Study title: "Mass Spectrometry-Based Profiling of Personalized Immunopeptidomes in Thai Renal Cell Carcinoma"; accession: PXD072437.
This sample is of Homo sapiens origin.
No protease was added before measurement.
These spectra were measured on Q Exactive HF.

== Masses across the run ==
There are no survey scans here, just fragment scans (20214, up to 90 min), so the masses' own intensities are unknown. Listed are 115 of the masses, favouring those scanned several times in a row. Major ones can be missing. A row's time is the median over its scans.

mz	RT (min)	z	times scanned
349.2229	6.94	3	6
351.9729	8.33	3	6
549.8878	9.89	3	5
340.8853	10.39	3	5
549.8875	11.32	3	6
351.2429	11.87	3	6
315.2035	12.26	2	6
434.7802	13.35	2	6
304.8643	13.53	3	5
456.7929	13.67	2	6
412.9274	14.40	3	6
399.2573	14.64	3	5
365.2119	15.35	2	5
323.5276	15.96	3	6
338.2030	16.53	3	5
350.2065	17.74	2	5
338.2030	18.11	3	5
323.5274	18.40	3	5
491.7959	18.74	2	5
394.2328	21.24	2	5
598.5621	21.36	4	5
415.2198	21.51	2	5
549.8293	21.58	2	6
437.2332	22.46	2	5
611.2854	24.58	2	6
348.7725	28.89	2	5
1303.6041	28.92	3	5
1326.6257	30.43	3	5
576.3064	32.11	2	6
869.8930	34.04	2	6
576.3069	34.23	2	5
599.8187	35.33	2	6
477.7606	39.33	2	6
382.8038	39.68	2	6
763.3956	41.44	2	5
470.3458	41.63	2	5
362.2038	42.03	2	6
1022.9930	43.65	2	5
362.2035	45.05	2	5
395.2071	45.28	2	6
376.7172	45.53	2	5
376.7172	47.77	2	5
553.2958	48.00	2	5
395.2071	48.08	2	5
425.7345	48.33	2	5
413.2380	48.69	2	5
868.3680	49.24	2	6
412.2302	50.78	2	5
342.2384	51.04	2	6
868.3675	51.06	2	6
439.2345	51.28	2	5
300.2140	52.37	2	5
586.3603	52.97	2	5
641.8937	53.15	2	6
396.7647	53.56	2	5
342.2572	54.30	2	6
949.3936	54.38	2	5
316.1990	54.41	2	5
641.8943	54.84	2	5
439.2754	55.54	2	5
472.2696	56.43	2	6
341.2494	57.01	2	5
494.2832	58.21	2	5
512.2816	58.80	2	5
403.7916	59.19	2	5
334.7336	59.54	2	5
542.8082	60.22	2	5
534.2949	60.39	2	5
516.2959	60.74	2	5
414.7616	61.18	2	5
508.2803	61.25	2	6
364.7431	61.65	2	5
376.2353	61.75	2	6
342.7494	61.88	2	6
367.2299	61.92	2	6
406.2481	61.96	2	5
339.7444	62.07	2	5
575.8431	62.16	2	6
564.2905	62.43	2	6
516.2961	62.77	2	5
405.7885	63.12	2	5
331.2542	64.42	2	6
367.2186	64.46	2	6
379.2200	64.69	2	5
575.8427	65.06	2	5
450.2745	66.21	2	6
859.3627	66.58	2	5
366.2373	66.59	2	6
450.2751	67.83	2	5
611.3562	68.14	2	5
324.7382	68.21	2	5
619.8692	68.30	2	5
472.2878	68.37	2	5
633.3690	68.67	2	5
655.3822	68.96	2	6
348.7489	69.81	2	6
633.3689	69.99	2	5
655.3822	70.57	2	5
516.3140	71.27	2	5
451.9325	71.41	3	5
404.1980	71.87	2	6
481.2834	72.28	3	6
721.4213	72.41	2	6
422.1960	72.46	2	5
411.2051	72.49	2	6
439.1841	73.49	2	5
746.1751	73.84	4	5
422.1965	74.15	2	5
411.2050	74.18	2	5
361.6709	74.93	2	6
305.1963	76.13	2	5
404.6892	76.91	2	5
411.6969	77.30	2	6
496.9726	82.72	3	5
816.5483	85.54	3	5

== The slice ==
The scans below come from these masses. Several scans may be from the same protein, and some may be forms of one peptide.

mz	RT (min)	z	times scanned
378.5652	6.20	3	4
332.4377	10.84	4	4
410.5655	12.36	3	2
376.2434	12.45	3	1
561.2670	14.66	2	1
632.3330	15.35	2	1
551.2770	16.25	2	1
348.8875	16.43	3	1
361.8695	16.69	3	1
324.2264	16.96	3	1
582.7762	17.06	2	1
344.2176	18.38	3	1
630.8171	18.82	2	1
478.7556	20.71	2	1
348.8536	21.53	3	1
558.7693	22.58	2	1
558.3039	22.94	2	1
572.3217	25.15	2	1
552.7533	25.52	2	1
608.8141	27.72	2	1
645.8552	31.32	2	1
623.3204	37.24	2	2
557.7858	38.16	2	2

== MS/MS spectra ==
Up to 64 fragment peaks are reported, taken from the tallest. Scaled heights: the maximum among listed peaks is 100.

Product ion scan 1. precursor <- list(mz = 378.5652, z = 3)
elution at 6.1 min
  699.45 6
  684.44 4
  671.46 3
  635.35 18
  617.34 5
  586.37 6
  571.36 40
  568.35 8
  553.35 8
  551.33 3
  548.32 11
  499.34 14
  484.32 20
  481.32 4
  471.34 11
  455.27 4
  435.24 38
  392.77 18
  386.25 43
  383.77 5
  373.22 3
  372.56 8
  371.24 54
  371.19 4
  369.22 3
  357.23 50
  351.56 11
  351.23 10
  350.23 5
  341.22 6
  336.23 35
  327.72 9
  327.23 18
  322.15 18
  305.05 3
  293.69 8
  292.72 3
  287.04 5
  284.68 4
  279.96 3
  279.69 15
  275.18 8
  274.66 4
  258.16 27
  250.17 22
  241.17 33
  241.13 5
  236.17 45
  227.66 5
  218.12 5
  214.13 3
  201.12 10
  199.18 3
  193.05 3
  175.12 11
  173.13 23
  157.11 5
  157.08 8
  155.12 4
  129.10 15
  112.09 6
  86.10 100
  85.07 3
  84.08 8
Likeliest peptide: RTKLSLIM[Oxidation]R
Match probability: 99%
Peak identities: 84.08 is imm(K-NH3), 86.10 is imm(L/I), 112.09 is imm(R-NH3), 157.11 is y1-H2O, 173.13 is internal LS-CO, 175.12 is y1, 201.12 is internal LS, 218.12 is y3^2+, 241.13 is b2-NH3, 241.17 is b4-H2O^2+, 250.17 is b4^2+, 258.16 is b2, 274.66 is y4^2+, 284.68 is b5-H2O^2+, 293.69 is b5^2+, 322.15 is y2, 341.22 is b6-H2O^2+, 350.23 is b6^2+, 357.23 is precursor-CH4SO^3+, 369.22 is b3-NH3, 371.24 is y3-CH4SO, 372.56 is precursor-H2O^3+, 386.25 is b3, 435.24 is y3, 471.34 is a4, 481.32 is b4-H2O, 484.32 is y4-CH4SO, 499.34 is b4, 548.32 is y4, 568.35 is b5-H2O, 571.36 is y5-CH4SO, 586.37 is b5, 617.34 is y5-H2O, 635.35 is y5, 671.46 is a6, 684.44 is y6-CH4SO, 699.45 is b6

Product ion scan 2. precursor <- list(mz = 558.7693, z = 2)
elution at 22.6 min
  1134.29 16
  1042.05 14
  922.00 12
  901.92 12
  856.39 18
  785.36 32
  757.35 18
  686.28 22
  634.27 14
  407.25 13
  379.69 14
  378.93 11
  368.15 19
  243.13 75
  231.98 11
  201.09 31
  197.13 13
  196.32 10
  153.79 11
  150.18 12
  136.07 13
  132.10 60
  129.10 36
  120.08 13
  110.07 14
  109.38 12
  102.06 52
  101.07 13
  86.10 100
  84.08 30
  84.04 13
Likeliest peptide: TEHFNGVAEL
Match probability: 99%
Peak identities: 84.04 is imm(E-H2O), 86.10 is imm(L/I), 102.06 is imm(E), 110.07 is imm(H), 120.08 is imm(F), 132.10 is y1, 201.09 is internal AE, 243.13 is y2-H2O, 368.15 is b3, 686.28 is b6, 785.36 is b7, 856.39 is b8

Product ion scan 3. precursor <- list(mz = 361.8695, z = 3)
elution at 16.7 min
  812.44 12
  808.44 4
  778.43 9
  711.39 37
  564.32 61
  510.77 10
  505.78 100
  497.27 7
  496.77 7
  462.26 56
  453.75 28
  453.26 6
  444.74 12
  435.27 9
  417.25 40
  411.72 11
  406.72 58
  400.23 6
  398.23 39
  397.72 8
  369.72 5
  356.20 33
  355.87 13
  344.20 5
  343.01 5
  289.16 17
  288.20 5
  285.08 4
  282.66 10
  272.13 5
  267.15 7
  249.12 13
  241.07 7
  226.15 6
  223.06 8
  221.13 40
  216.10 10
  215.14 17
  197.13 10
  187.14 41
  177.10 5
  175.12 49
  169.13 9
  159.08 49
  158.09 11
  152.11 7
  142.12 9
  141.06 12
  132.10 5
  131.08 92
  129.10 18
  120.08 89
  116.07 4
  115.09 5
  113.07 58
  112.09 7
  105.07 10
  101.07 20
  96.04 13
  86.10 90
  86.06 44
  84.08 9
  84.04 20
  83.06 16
Likeliest peptide: GTLTFFKNR
Match probability: 99%
Peak identities: 84.08 is imm(K-NH3), 86.10 is imm(L/I), 112.09 is imm(R-NH3), 120.08 is imm(F), 131.08 is a2, 141.06 is b2-H2O, 158.09 is y1-NH3, 159.08 is b2, 175.12 is y1, 187.14 is internal TL-CO, 197.13 is internal TL-H2O, 215.14 is internal TL, 221.13 is internal TF-CO, 249.12 is internal TF, 272.13 is y2-NH3, 282.66 is y4^2+, 289.16 is y2, 355.87 is precursor-H2O^3+, 356.20 is y5^2+, 397.72 is y6-H2O^2+, 400.23 is y3-NH3, 406.72 is y6^2+, 417.25 is y3, 564.32 is y4, 711.39 is y5, 812.44 is y6

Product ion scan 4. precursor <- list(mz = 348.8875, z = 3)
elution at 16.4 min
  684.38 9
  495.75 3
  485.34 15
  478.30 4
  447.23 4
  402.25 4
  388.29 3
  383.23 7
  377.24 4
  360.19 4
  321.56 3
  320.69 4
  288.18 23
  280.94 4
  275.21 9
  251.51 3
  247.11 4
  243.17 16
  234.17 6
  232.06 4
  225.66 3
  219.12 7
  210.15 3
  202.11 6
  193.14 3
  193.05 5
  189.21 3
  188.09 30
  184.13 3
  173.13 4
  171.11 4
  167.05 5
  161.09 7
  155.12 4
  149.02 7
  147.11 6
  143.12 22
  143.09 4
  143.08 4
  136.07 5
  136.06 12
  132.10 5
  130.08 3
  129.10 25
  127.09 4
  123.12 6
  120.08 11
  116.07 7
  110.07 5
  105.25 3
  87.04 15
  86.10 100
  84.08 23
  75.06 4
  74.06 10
Likeliest peptide: M[Oxidation]VISIPIKK
Match probability: 99%
Peak identities: 74.06 is y1^2+, 84.08 is imm(K-NH3), 86.10 is imm(L/I), 129.10 is y1-H2O, 130.08 is y1-NH3, 147.11 is y1, 219.12 is a2, 243.17 is y4^2+, 247.11 is b2, 275.21 is y2, 360.19 is b3, 383.23 is b4-CH4SO, 388.29 is y3, 447.23 is b4, 485.34 is y4

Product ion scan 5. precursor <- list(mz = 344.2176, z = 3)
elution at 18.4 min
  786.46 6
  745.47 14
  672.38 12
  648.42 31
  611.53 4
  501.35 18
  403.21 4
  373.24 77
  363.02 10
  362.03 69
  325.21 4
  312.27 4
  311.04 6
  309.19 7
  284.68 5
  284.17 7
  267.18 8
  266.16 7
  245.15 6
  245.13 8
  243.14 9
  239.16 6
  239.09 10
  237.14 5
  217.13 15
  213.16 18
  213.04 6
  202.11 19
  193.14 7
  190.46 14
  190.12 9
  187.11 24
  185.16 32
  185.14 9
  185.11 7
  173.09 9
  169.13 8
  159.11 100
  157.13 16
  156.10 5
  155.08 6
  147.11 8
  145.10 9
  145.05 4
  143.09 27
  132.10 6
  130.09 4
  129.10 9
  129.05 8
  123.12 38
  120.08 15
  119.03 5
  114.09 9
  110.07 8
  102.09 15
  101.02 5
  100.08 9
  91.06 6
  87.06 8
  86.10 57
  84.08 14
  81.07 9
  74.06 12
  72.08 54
Likeliest peptide: SVVPFVRVK
Match probability: 98%
Peak identities: 72.08 is imm(V), 74.06 is y1^2+, 84.08 is imm(K-NH3), 120.08 is imm(F), 129.10 is y1-H2O, 130.09 is y1-NH3, 147.11 is y1, 159.11 is a2, 187.11 is b2, 373.24 is y6^2+, 501.35 is y4, 648.42 is y5, 745.47 is y6

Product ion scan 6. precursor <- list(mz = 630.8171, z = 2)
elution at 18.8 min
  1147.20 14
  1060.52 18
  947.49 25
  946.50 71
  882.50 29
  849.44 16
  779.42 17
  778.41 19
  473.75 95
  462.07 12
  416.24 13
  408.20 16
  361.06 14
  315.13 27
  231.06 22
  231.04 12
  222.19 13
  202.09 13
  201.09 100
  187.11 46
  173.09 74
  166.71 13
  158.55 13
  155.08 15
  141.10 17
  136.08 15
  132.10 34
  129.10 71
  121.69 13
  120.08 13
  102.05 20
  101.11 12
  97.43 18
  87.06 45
Likeliest peptide: AENPAM[Oxidation]TRELL
Match probability: 99%
Peak identities: 87.06 is imm(N), 102.05 is imm(E), 132.10 is y1, 173.09 is a2, 201.09 is b2, 202.09 is b2 iso1, 315.13 is b3, 473.75 is y8^2+, 778.41 is y6, 849.44 is y7, 882.50 is y8-CH4SO, 946.50 is y8

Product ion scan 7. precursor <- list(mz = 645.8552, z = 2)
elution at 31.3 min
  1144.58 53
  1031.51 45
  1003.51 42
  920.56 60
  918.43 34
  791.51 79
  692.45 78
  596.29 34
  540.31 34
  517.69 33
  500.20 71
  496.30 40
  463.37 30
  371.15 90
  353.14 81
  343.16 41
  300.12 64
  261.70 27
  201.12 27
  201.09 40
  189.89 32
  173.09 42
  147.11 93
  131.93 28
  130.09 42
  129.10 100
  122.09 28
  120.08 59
Likeliest peptide: [Gln->pyro-Glu]-QTSAEVYRILK
Match probability: 99%
Peak identities: 129.10 is y1-H2O, 130.09 is y1-NH3, 147.11 is y1, 173.09 is internal AE-CO, 201.09 is internal AE, 300.12 is b3, 343.16 is a4, 353.14 is b4-H2O, 371.15 is b4, 496.30 is y8^2+, 500.20 is b5, 692.45 is y5, 791.51 is y6, 918.43 is b8, 920.56 is y7, 1003.51 is a9, 1031.51 is b9, 1144.58 is b10

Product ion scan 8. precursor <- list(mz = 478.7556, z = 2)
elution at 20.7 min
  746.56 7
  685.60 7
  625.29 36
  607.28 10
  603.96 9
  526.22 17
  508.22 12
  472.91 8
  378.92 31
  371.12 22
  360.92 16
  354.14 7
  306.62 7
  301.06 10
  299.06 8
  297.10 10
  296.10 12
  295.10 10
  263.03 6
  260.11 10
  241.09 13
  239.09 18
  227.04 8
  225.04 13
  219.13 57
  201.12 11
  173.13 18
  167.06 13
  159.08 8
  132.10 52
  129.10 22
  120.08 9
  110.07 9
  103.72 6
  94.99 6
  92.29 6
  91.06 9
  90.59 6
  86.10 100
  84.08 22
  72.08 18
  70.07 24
Likeliest peptide: SEHTAVISL
Match probability: 99%
Peak identities: 72.08 is imm(V), 86.10 is imm(L/I), 110.07 is imm(H), 132.10 is y1, 201.12 is y2-H2O, 219.13 is y2, 354.14 is b3, 508.22 is b5-H2O, 526.22 is b5, 607.28 is b6-H2O, 625.29 is b6

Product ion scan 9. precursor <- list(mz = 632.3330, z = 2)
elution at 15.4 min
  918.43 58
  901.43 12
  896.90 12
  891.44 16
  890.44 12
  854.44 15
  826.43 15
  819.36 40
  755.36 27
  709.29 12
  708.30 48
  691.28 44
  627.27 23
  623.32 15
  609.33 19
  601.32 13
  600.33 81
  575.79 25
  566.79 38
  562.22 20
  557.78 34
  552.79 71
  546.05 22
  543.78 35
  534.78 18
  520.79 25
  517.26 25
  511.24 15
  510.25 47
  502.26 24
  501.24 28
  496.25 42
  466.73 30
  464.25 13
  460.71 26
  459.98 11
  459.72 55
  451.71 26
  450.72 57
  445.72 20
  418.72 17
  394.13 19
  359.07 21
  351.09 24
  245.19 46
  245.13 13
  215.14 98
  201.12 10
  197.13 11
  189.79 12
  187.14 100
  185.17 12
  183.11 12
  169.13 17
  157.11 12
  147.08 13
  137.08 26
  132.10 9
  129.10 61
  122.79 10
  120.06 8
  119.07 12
Likeliest peptide: REM[Oxidation]EEKVTLL
Match probability: 99%
Peak identities: 132.10 is y1, 245.19 is y2, 450.72 is b7-H2O^2+, 459.72 is b7^2+, 501.24 is b8-H2O^2+, 510.25 is b8^2+, 557.78 is b9-H2O^2+, 562.22 is b4, 566.79 is b9^2+, 600.33 is precursor-CH4SO^2+, 623.32 is precursor-H2O^2+, 627.27 is b5-CH4SO, 691.28 is b5, 755.36 is b6-CH4SO, 819.36 is b6, 854.44 is b7-CH4SO, 890.44 is a7, 918.43 is b7

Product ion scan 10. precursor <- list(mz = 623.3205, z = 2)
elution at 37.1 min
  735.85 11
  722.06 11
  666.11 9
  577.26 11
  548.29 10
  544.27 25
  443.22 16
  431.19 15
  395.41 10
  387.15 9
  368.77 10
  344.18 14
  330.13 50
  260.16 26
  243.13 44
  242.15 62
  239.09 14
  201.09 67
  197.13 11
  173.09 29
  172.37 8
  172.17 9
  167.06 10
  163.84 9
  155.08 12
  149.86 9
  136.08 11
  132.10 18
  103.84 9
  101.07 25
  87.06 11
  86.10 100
Likeliest peptide: AEELTSQNIQL
Match probability: 99%
Peak identities: 86.10 is imm(L/I), 87.06 is imm(N), 101.07 is imm(Q), 132.10 is y1, 173.09 is a2, 201.09 is b2, 242.15 is y2-H2O, 243.13 is y2-NH3, 260.16 is y2, 330.13 is b3, 431.19 is internal TSQN, 443.22 is b4, 544.27 is b5

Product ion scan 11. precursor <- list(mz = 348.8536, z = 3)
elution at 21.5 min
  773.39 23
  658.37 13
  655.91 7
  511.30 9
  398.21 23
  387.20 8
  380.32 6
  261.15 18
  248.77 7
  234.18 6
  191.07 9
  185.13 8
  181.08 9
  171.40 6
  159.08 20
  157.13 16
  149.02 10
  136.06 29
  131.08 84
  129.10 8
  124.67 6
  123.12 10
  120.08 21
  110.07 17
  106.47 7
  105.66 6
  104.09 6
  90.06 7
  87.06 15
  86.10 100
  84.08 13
Likeliest peptide: SALDFLHNK
Match probability: 99%
Peak identities: 84.08 is imm(K-NH3), 86.10 is imm(L/I), 87.06 is imm(N), 110.07 is imm(H), 120.08 is imm(F), 129.10 is y1-H2O, 131.08 is y2^2+, 157.13 is internal AL-CO, 159.08 is b2, 185.13 is internal AL, 261.15 is y2, 387.20 is y6^2+, 398.21 is y3, 511.30 is y4, 658.37 is y5, 773.39 is y6

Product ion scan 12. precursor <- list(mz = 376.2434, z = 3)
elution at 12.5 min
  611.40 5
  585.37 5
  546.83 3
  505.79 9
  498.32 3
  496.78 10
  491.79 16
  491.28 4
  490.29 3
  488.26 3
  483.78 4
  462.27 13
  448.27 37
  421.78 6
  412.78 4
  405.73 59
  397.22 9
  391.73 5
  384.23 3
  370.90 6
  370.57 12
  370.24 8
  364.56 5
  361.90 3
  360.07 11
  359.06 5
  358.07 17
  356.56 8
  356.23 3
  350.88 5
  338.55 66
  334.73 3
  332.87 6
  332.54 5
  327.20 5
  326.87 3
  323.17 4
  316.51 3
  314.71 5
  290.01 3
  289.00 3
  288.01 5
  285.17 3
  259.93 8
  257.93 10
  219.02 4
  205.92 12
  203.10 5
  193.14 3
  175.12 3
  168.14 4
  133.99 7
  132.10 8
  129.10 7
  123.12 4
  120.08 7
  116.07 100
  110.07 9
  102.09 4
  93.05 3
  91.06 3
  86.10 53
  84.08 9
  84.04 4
Likeliest peptide: QRTIARLRL
Match probability: 60%
Peak identities: 84.04 is imm(Q-NH3), 86.10 is imm(L/I), 132.10 is y1, 285.17 is b2, 314.71 is y5^2+, 370.24 is precursor-H2O^3+, 370.57 is precursor-NH3^3+, 412.78 is y7-H2O^2+, 421.78 is y7^2+, 498.32 is b8^2+, 611.40 is y5-NH3

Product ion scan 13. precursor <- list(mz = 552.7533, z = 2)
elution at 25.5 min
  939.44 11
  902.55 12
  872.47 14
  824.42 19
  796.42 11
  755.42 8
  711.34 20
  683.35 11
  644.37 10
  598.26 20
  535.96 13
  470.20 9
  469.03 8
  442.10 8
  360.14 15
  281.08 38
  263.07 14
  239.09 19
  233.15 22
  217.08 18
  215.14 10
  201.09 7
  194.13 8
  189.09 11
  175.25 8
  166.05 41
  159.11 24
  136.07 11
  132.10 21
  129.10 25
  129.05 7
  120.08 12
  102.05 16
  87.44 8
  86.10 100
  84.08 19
Likeliest peptide: [Gln->pyro-Glu]-QRSDQLLDM[Oxidation]
Match probability: 99%
Peak identities: 86.10 is imm(L/I), 102.05 is y1-CH4SO, 166.05 is y1, 217.08 is y2-CH4SO, 263.07 is y2-H2O, 281.08 is y2, 470.20 is b4, 598.26 is b5, 683.35 is a6, 711.34 is b6, 796.42 is a7, 824.42 is b7, 939.44 is b8

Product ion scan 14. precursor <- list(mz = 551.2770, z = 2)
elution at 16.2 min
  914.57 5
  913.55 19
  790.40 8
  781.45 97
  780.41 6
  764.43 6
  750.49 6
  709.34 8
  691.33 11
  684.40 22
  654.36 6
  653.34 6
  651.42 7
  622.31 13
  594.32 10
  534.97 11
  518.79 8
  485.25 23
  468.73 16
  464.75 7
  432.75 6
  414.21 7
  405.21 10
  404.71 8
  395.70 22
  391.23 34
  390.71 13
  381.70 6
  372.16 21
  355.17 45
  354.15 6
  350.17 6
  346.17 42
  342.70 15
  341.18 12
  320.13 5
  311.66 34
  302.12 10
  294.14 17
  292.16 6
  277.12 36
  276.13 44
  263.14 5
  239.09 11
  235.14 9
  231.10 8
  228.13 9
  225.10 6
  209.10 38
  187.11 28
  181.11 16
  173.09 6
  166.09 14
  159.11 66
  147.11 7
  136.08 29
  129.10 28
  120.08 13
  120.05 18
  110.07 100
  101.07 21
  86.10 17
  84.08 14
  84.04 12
Likeliest peptide: HAYIHSVQF
Match probability: 99%
Peak identities: 84.04 is imm(Q-NH3), 86.10 is imm(L/I), 101.07 is imm(Q), 110.07 is imm(H), 120.08 is imm(F), 136.08 is imm(Y), 159.11 is internal SV-CO, 166.09 is y1, 181.11 is a2, 187.11 is internal SV, 209.10 is b2, 225.10 is internal HS, 228.13 is internal VQ, 276.13 is y2-H2O, 277.12 is y2-NH3, 294.14 is y2, 311.66 is b5^2+, 346.17 is b6-H2O^2+, 354.15 is b3-H2O, 355.17 is b6^2+, 372.16 is b3, 395.70 is b7-H2O^2+, 404.71 is b7^2+, 414.21 is internal YIH, 468.73 is b8^2+, 485.25 is b4, 594.32 is a5, 622.31 is b5, 691.33 is b6-H2O, 709.34 is b6, 790.40 is b7-H2O

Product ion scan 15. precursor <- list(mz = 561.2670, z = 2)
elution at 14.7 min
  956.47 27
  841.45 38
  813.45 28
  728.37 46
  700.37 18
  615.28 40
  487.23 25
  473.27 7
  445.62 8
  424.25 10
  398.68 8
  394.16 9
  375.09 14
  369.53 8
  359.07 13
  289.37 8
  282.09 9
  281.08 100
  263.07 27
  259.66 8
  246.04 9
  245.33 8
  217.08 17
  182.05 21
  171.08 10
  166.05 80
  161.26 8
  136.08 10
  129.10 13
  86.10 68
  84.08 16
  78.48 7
Against scan 13, this peptide measures about 17.03 Da heavier. The peaks in common include that scan's y1 and y2. Shifted by that mass: scan 13's b4 to 487.23, b5 to 615.28, b6 to 728.37, b7 to 841.45, b8 to 956.47.
Likeliest peptide: QRSDQLLDM[Oxidation]
Match probability: 99%
Peak identities: 86.10 is imm(L/I), 166.05 is y1, 217.08 is y2-CH4SO, 263.07 is y2-H2O, 281.08 is y2, 394.16 is y3, 487.23 is b4, 615.28 is b5, 700.37 is a6, 728.37 is b6, 813.45 is a7, 841.45 is b7, 956.47 is b8

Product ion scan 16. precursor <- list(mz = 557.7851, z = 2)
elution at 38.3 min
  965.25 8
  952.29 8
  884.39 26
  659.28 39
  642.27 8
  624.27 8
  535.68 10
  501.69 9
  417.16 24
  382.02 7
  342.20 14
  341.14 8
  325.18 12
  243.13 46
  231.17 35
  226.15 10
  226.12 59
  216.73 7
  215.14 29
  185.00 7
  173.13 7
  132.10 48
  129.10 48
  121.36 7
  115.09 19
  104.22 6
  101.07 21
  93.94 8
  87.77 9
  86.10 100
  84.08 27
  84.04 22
Likeliest peptide: LEVSDDPQVL
Match probability: 99%
Peak identities: 84.04 is imm(E-H2O), 86.10 is imm(L/I), 101.07 is imm(Q), 132.10 is y1, 215.14 is a2, 226.12 is internal PQ, 231.17 is y2, 243.13 is b2, 325.18 is internal PQV, 341.14 is internal DPQ, 342.20 is b3, 417.16 is internal VSDD, 659.28 is b6, 884.39 is b8

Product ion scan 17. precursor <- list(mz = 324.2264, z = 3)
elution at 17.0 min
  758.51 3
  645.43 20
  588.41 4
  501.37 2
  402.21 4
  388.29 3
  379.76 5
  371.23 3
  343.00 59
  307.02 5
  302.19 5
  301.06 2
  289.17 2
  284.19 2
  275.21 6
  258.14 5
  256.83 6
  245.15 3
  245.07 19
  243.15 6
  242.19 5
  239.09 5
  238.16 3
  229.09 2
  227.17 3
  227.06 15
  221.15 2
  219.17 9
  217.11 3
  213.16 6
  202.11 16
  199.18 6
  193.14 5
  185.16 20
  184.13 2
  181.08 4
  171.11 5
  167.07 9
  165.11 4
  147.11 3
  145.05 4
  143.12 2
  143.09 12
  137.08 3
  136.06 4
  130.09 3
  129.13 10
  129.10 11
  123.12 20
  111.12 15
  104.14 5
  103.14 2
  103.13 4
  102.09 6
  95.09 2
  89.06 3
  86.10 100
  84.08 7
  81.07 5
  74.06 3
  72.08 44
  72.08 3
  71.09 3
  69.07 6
Likeliest peptide: VILGSIIKK
Match probability: 99%
Peak identities: 72.08 is imm(V), 74.06 is y1^2+, 84.08 is imm(K-NH3), 86.10 is imm(L/I), 129.10 is y1-H2O, 130.09 is y1-NH3, 147.11 is y1, 185.16 is a2, 213.16 is b2, 258.14 is internal LGS, 275.21 is y2, 371.23 is internal ILGS, 379.76 is y7^2+, 388.29 is y3, 501.37 is y4, 588.41 is y5, 645.43 is y6, 758.51 is y7

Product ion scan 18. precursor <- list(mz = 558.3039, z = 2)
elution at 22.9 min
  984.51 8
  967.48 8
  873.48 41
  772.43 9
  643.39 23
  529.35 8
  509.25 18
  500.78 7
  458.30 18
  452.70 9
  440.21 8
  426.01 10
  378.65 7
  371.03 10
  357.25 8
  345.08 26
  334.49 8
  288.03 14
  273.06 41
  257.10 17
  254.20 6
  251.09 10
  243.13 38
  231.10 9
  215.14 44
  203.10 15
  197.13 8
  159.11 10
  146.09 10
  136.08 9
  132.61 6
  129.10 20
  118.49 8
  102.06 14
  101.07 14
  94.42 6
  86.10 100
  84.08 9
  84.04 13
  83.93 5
Likeliest peptide: LETENAGLRL
Match probability: 95%
Peak identities: 84.04 is imm(E-H2O), 86.10 is imm(L/I), 102.06 is imm(E), 203.10 is internal ET-CO, 215.14 is a2, 231.10 is internal ET, 243.13 is b2, 458.30 is y4, 529.35 is y5, 643.39 is y6, 772.43 is y7, 873.48 is y8, 967.48 is b9-NH3, 984.51 is b9

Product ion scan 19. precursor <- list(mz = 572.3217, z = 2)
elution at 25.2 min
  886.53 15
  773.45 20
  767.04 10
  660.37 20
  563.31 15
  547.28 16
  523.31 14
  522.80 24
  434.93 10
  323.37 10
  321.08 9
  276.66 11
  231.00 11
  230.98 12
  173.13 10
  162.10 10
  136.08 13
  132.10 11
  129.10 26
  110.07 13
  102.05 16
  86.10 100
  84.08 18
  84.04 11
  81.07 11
Likeliest peptide: QEIIIRDGSL
Match probability: 99%
Peak identities: 84.04 is imm(E-H2O), 86.10 is imm(L/I), 102.05 is imm(E), 132.10 is y1, 547.28 is y5, 563.31 is precursor-H2O^2+, 660.37 is y6, 773.45 is y7, 886.53 is y8

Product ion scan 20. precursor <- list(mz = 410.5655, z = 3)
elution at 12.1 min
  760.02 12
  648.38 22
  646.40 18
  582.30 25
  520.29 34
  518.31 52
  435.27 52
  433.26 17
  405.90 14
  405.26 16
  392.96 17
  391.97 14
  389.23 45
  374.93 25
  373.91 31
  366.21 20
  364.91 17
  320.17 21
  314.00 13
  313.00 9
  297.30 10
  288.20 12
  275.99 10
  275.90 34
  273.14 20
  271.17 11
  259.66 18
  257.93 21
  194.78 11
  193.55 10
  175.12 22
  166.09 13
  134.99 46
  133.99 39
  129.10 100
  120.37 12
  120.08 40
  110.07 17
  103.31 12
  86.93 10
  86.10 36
Likeliest peptide: RYISKM[Oxidation]FLR
Match probability: 99%
Peak identities: 86.10 is imm(L/I), 120.08 is imm(F), 175.12 is y1, 271.17 is y2-NH3, 288.20 is y2, 320.17 is b2, 389.23 is precursor-CH4SO^3+, 405.26 is a3, 433.26 is b3, 435.27 is y3, 518.31 is y4-CH4SO, 520.29 is b4, 582.30 is y4, 646.40 is y5-CH4SO, 648.38 is b5

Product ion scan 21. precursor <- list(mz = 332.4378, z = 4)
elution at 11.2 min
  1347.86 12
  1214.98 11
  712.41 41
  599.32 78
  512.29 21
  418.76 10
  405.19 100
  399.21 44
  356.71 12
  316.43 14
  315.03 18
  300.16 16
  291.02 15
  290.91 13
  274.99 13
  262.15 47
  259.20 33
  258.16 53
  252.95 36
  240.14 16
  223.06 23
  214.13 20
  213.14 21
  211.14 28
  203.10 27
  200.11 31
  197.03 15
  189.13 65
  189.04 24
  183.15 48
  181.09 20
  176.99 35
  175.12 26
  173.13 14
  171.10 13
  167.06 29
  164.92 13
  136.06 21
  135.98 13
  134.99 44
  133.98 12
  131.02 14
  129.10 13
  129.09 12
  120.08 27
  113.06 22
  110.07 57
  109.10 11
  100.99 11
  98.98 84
Likeliest peptide: RTM[Oxidation]PLLSLHSR
Match probability: 99%
Peak identities: 110.07 is imm(H), 175.12 is y1, 183.15 is internal PL-CO, 200.11 is y3^2+, 203.10 is b3^2+, 211.14 is internal PL, 240.14 is b2-H2O, 258.16 is b2, 262.15 is y2, 300.16 is y5^2+, 316.43 is precursor-CH4SO^4+, 356.71 is y6^2+, 399.21 is y3, 405.19 is b3, 512.29 is y4, 599.32 is y5, 712.41 is y6

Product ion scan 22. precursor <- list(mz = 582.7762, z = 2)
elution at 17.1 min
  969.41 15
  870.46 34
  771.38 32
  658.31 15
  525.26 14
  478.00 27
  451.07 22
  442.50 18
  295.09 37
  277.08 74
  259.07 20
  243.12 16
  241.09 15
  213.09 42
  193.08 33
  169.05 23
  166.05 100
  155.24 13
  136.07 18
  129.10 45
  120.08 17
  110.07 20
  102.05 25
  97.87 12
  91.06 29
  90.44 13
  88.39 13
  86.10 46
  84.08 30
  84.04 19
Likeliest peptide: KEVDDALVEM[Oxidation]
Match probability: 90%
Peak identities: 84.04 is imm(E-H2O), 84.08 is imm(K-NH3), 86.10 is imm(L/I), 102.05 is imm(E), 166.05 is y1, 277.08 is y2-H2O, 295.09 is y2, 658.31 is b6, 771.38 is b7, 870.46 is b8

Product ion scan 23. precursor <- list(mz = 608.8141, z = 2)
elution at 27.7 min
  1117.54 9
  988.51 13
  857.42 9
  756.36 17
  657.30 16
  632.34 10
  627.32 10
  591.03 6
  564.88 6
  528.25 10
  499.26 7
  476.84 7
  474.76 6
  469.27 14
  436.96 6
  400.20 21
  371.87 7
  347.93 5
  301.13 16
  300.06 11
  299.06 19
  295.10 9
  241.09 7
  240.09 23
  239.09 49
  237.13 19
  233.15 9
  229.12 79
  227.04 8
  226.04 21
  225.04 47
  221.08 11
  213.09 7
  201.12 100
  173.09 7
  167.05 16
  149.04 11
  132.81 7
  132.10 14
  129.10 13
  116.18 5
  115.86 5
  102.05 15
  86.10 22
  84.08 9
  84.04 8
Likeliest peptide: VEEGAVYHVTL
Match probability: 99%
Peak identities: 84.04 is imm(E-H2O), 86.10 is imm(L/I), 102.05 is imm(E), 132.10 is y1, 201.12 is a2, 229.12 is b2, 233.15 is y2, 400.20 is internal VYH, 469.27 is y4, 499.26 is internal VYHV, 632.34 is y5, 988.51 is y9, 1117.54 is y10

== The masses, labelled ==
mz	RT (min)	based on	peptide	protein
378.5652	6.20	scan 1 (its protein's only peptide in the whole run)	RTKLSLIM[Oxidation]R	FMR1 (rests on one peptide)
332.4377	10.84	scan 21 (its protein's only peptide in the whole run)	RTM[Oxidation]PLLSLHSR	OAZ1 (rests on one peptide)
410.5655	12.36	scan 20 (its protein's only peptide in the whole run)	RYISKM[Oxidation]FLR	SNRPD2 (rests on one peptide)
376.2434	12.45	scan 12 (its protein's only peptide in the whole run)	QRTIARLRL (uncertain)	RPL7L1, if the peptide is right (rests on one peptide)
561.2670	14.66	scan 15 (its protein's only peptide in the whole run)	QRSDQLLDM[Oxidation]	VAMP5 (rests on one peptide)
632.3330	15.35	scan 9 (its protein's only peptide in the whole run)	REM[Oxidation]EEKVTLL	NEK9 (rests on one peptide)
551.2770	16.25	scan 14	HAYIHSVQF	USP39
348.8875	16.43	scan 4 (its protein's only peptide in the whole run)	M[Oxidation]VISIPIKK	ELAC1 (rests on one peptide)
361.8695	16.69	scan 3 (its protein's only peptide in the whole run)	GTLTFFKNR	SPSB3 (rests on one peptide)
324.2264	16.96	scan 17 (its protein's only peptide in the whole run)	VILGSIIKK	KCNAB1 (rests on one peptide)
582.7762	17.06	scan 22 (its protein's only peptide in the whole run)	KEVDDALVEM[Oxidation]	METTL16 (rests on one peptide)
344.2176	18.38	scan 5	SVVPFVRVK	USP39
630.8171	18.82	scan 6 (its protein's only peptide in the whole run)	AENPAM[Oxidation]TRELL	ARMCX3 (rests on one peptide)
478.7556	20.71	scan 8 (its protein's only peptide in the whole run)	SEHTAVISL	ADAMTS9 (rests on one peptide)
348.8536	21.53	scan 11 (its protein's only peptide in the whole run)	SALDFLHNK	MKNK2 (rests on one peptide)
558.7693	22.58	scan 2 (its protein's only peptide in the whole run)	TEHFNGVAEL	PPP2R5A (or a close relative) (rests on one peptide)
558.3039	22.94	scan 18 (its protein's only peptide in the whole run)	LETENAGLRL	LMNA (rests on one peptide)
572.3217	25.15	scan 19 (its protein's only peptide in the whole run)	QEIIIRDGSL	WDCP (rests on one peptide)
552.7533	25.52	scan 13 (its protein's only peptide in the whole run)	[Gln->pyro-Glu]-QRSDQLLDM[Oxidation]	VAMP5 (rests on one peptide)
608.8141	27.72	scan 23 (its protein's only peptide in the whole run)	VEEGAVYHVTL	RGL1 (rests on one peptide)
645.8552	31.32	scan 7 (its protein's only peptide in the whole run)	[Gln->pyro-Glu]-QTSAEVYRILK	GPD1L (rests on one peptide)
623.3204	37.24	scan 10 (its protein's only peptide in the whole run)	AEELTSQNIQL	ATF7 (rests on one peptide)
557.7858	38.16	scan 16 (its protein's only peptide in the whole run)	LEVSDDPQVL	ATP6V1H (rests on one peptide)

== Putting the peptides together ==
- Scans 5 and 14: 2 peptides of Ubiquitin carboxyl-terminal hydrolase 39 (USP39, Q53GS9). These scans cover residues 65-73 and 151-159 of its 565 residues.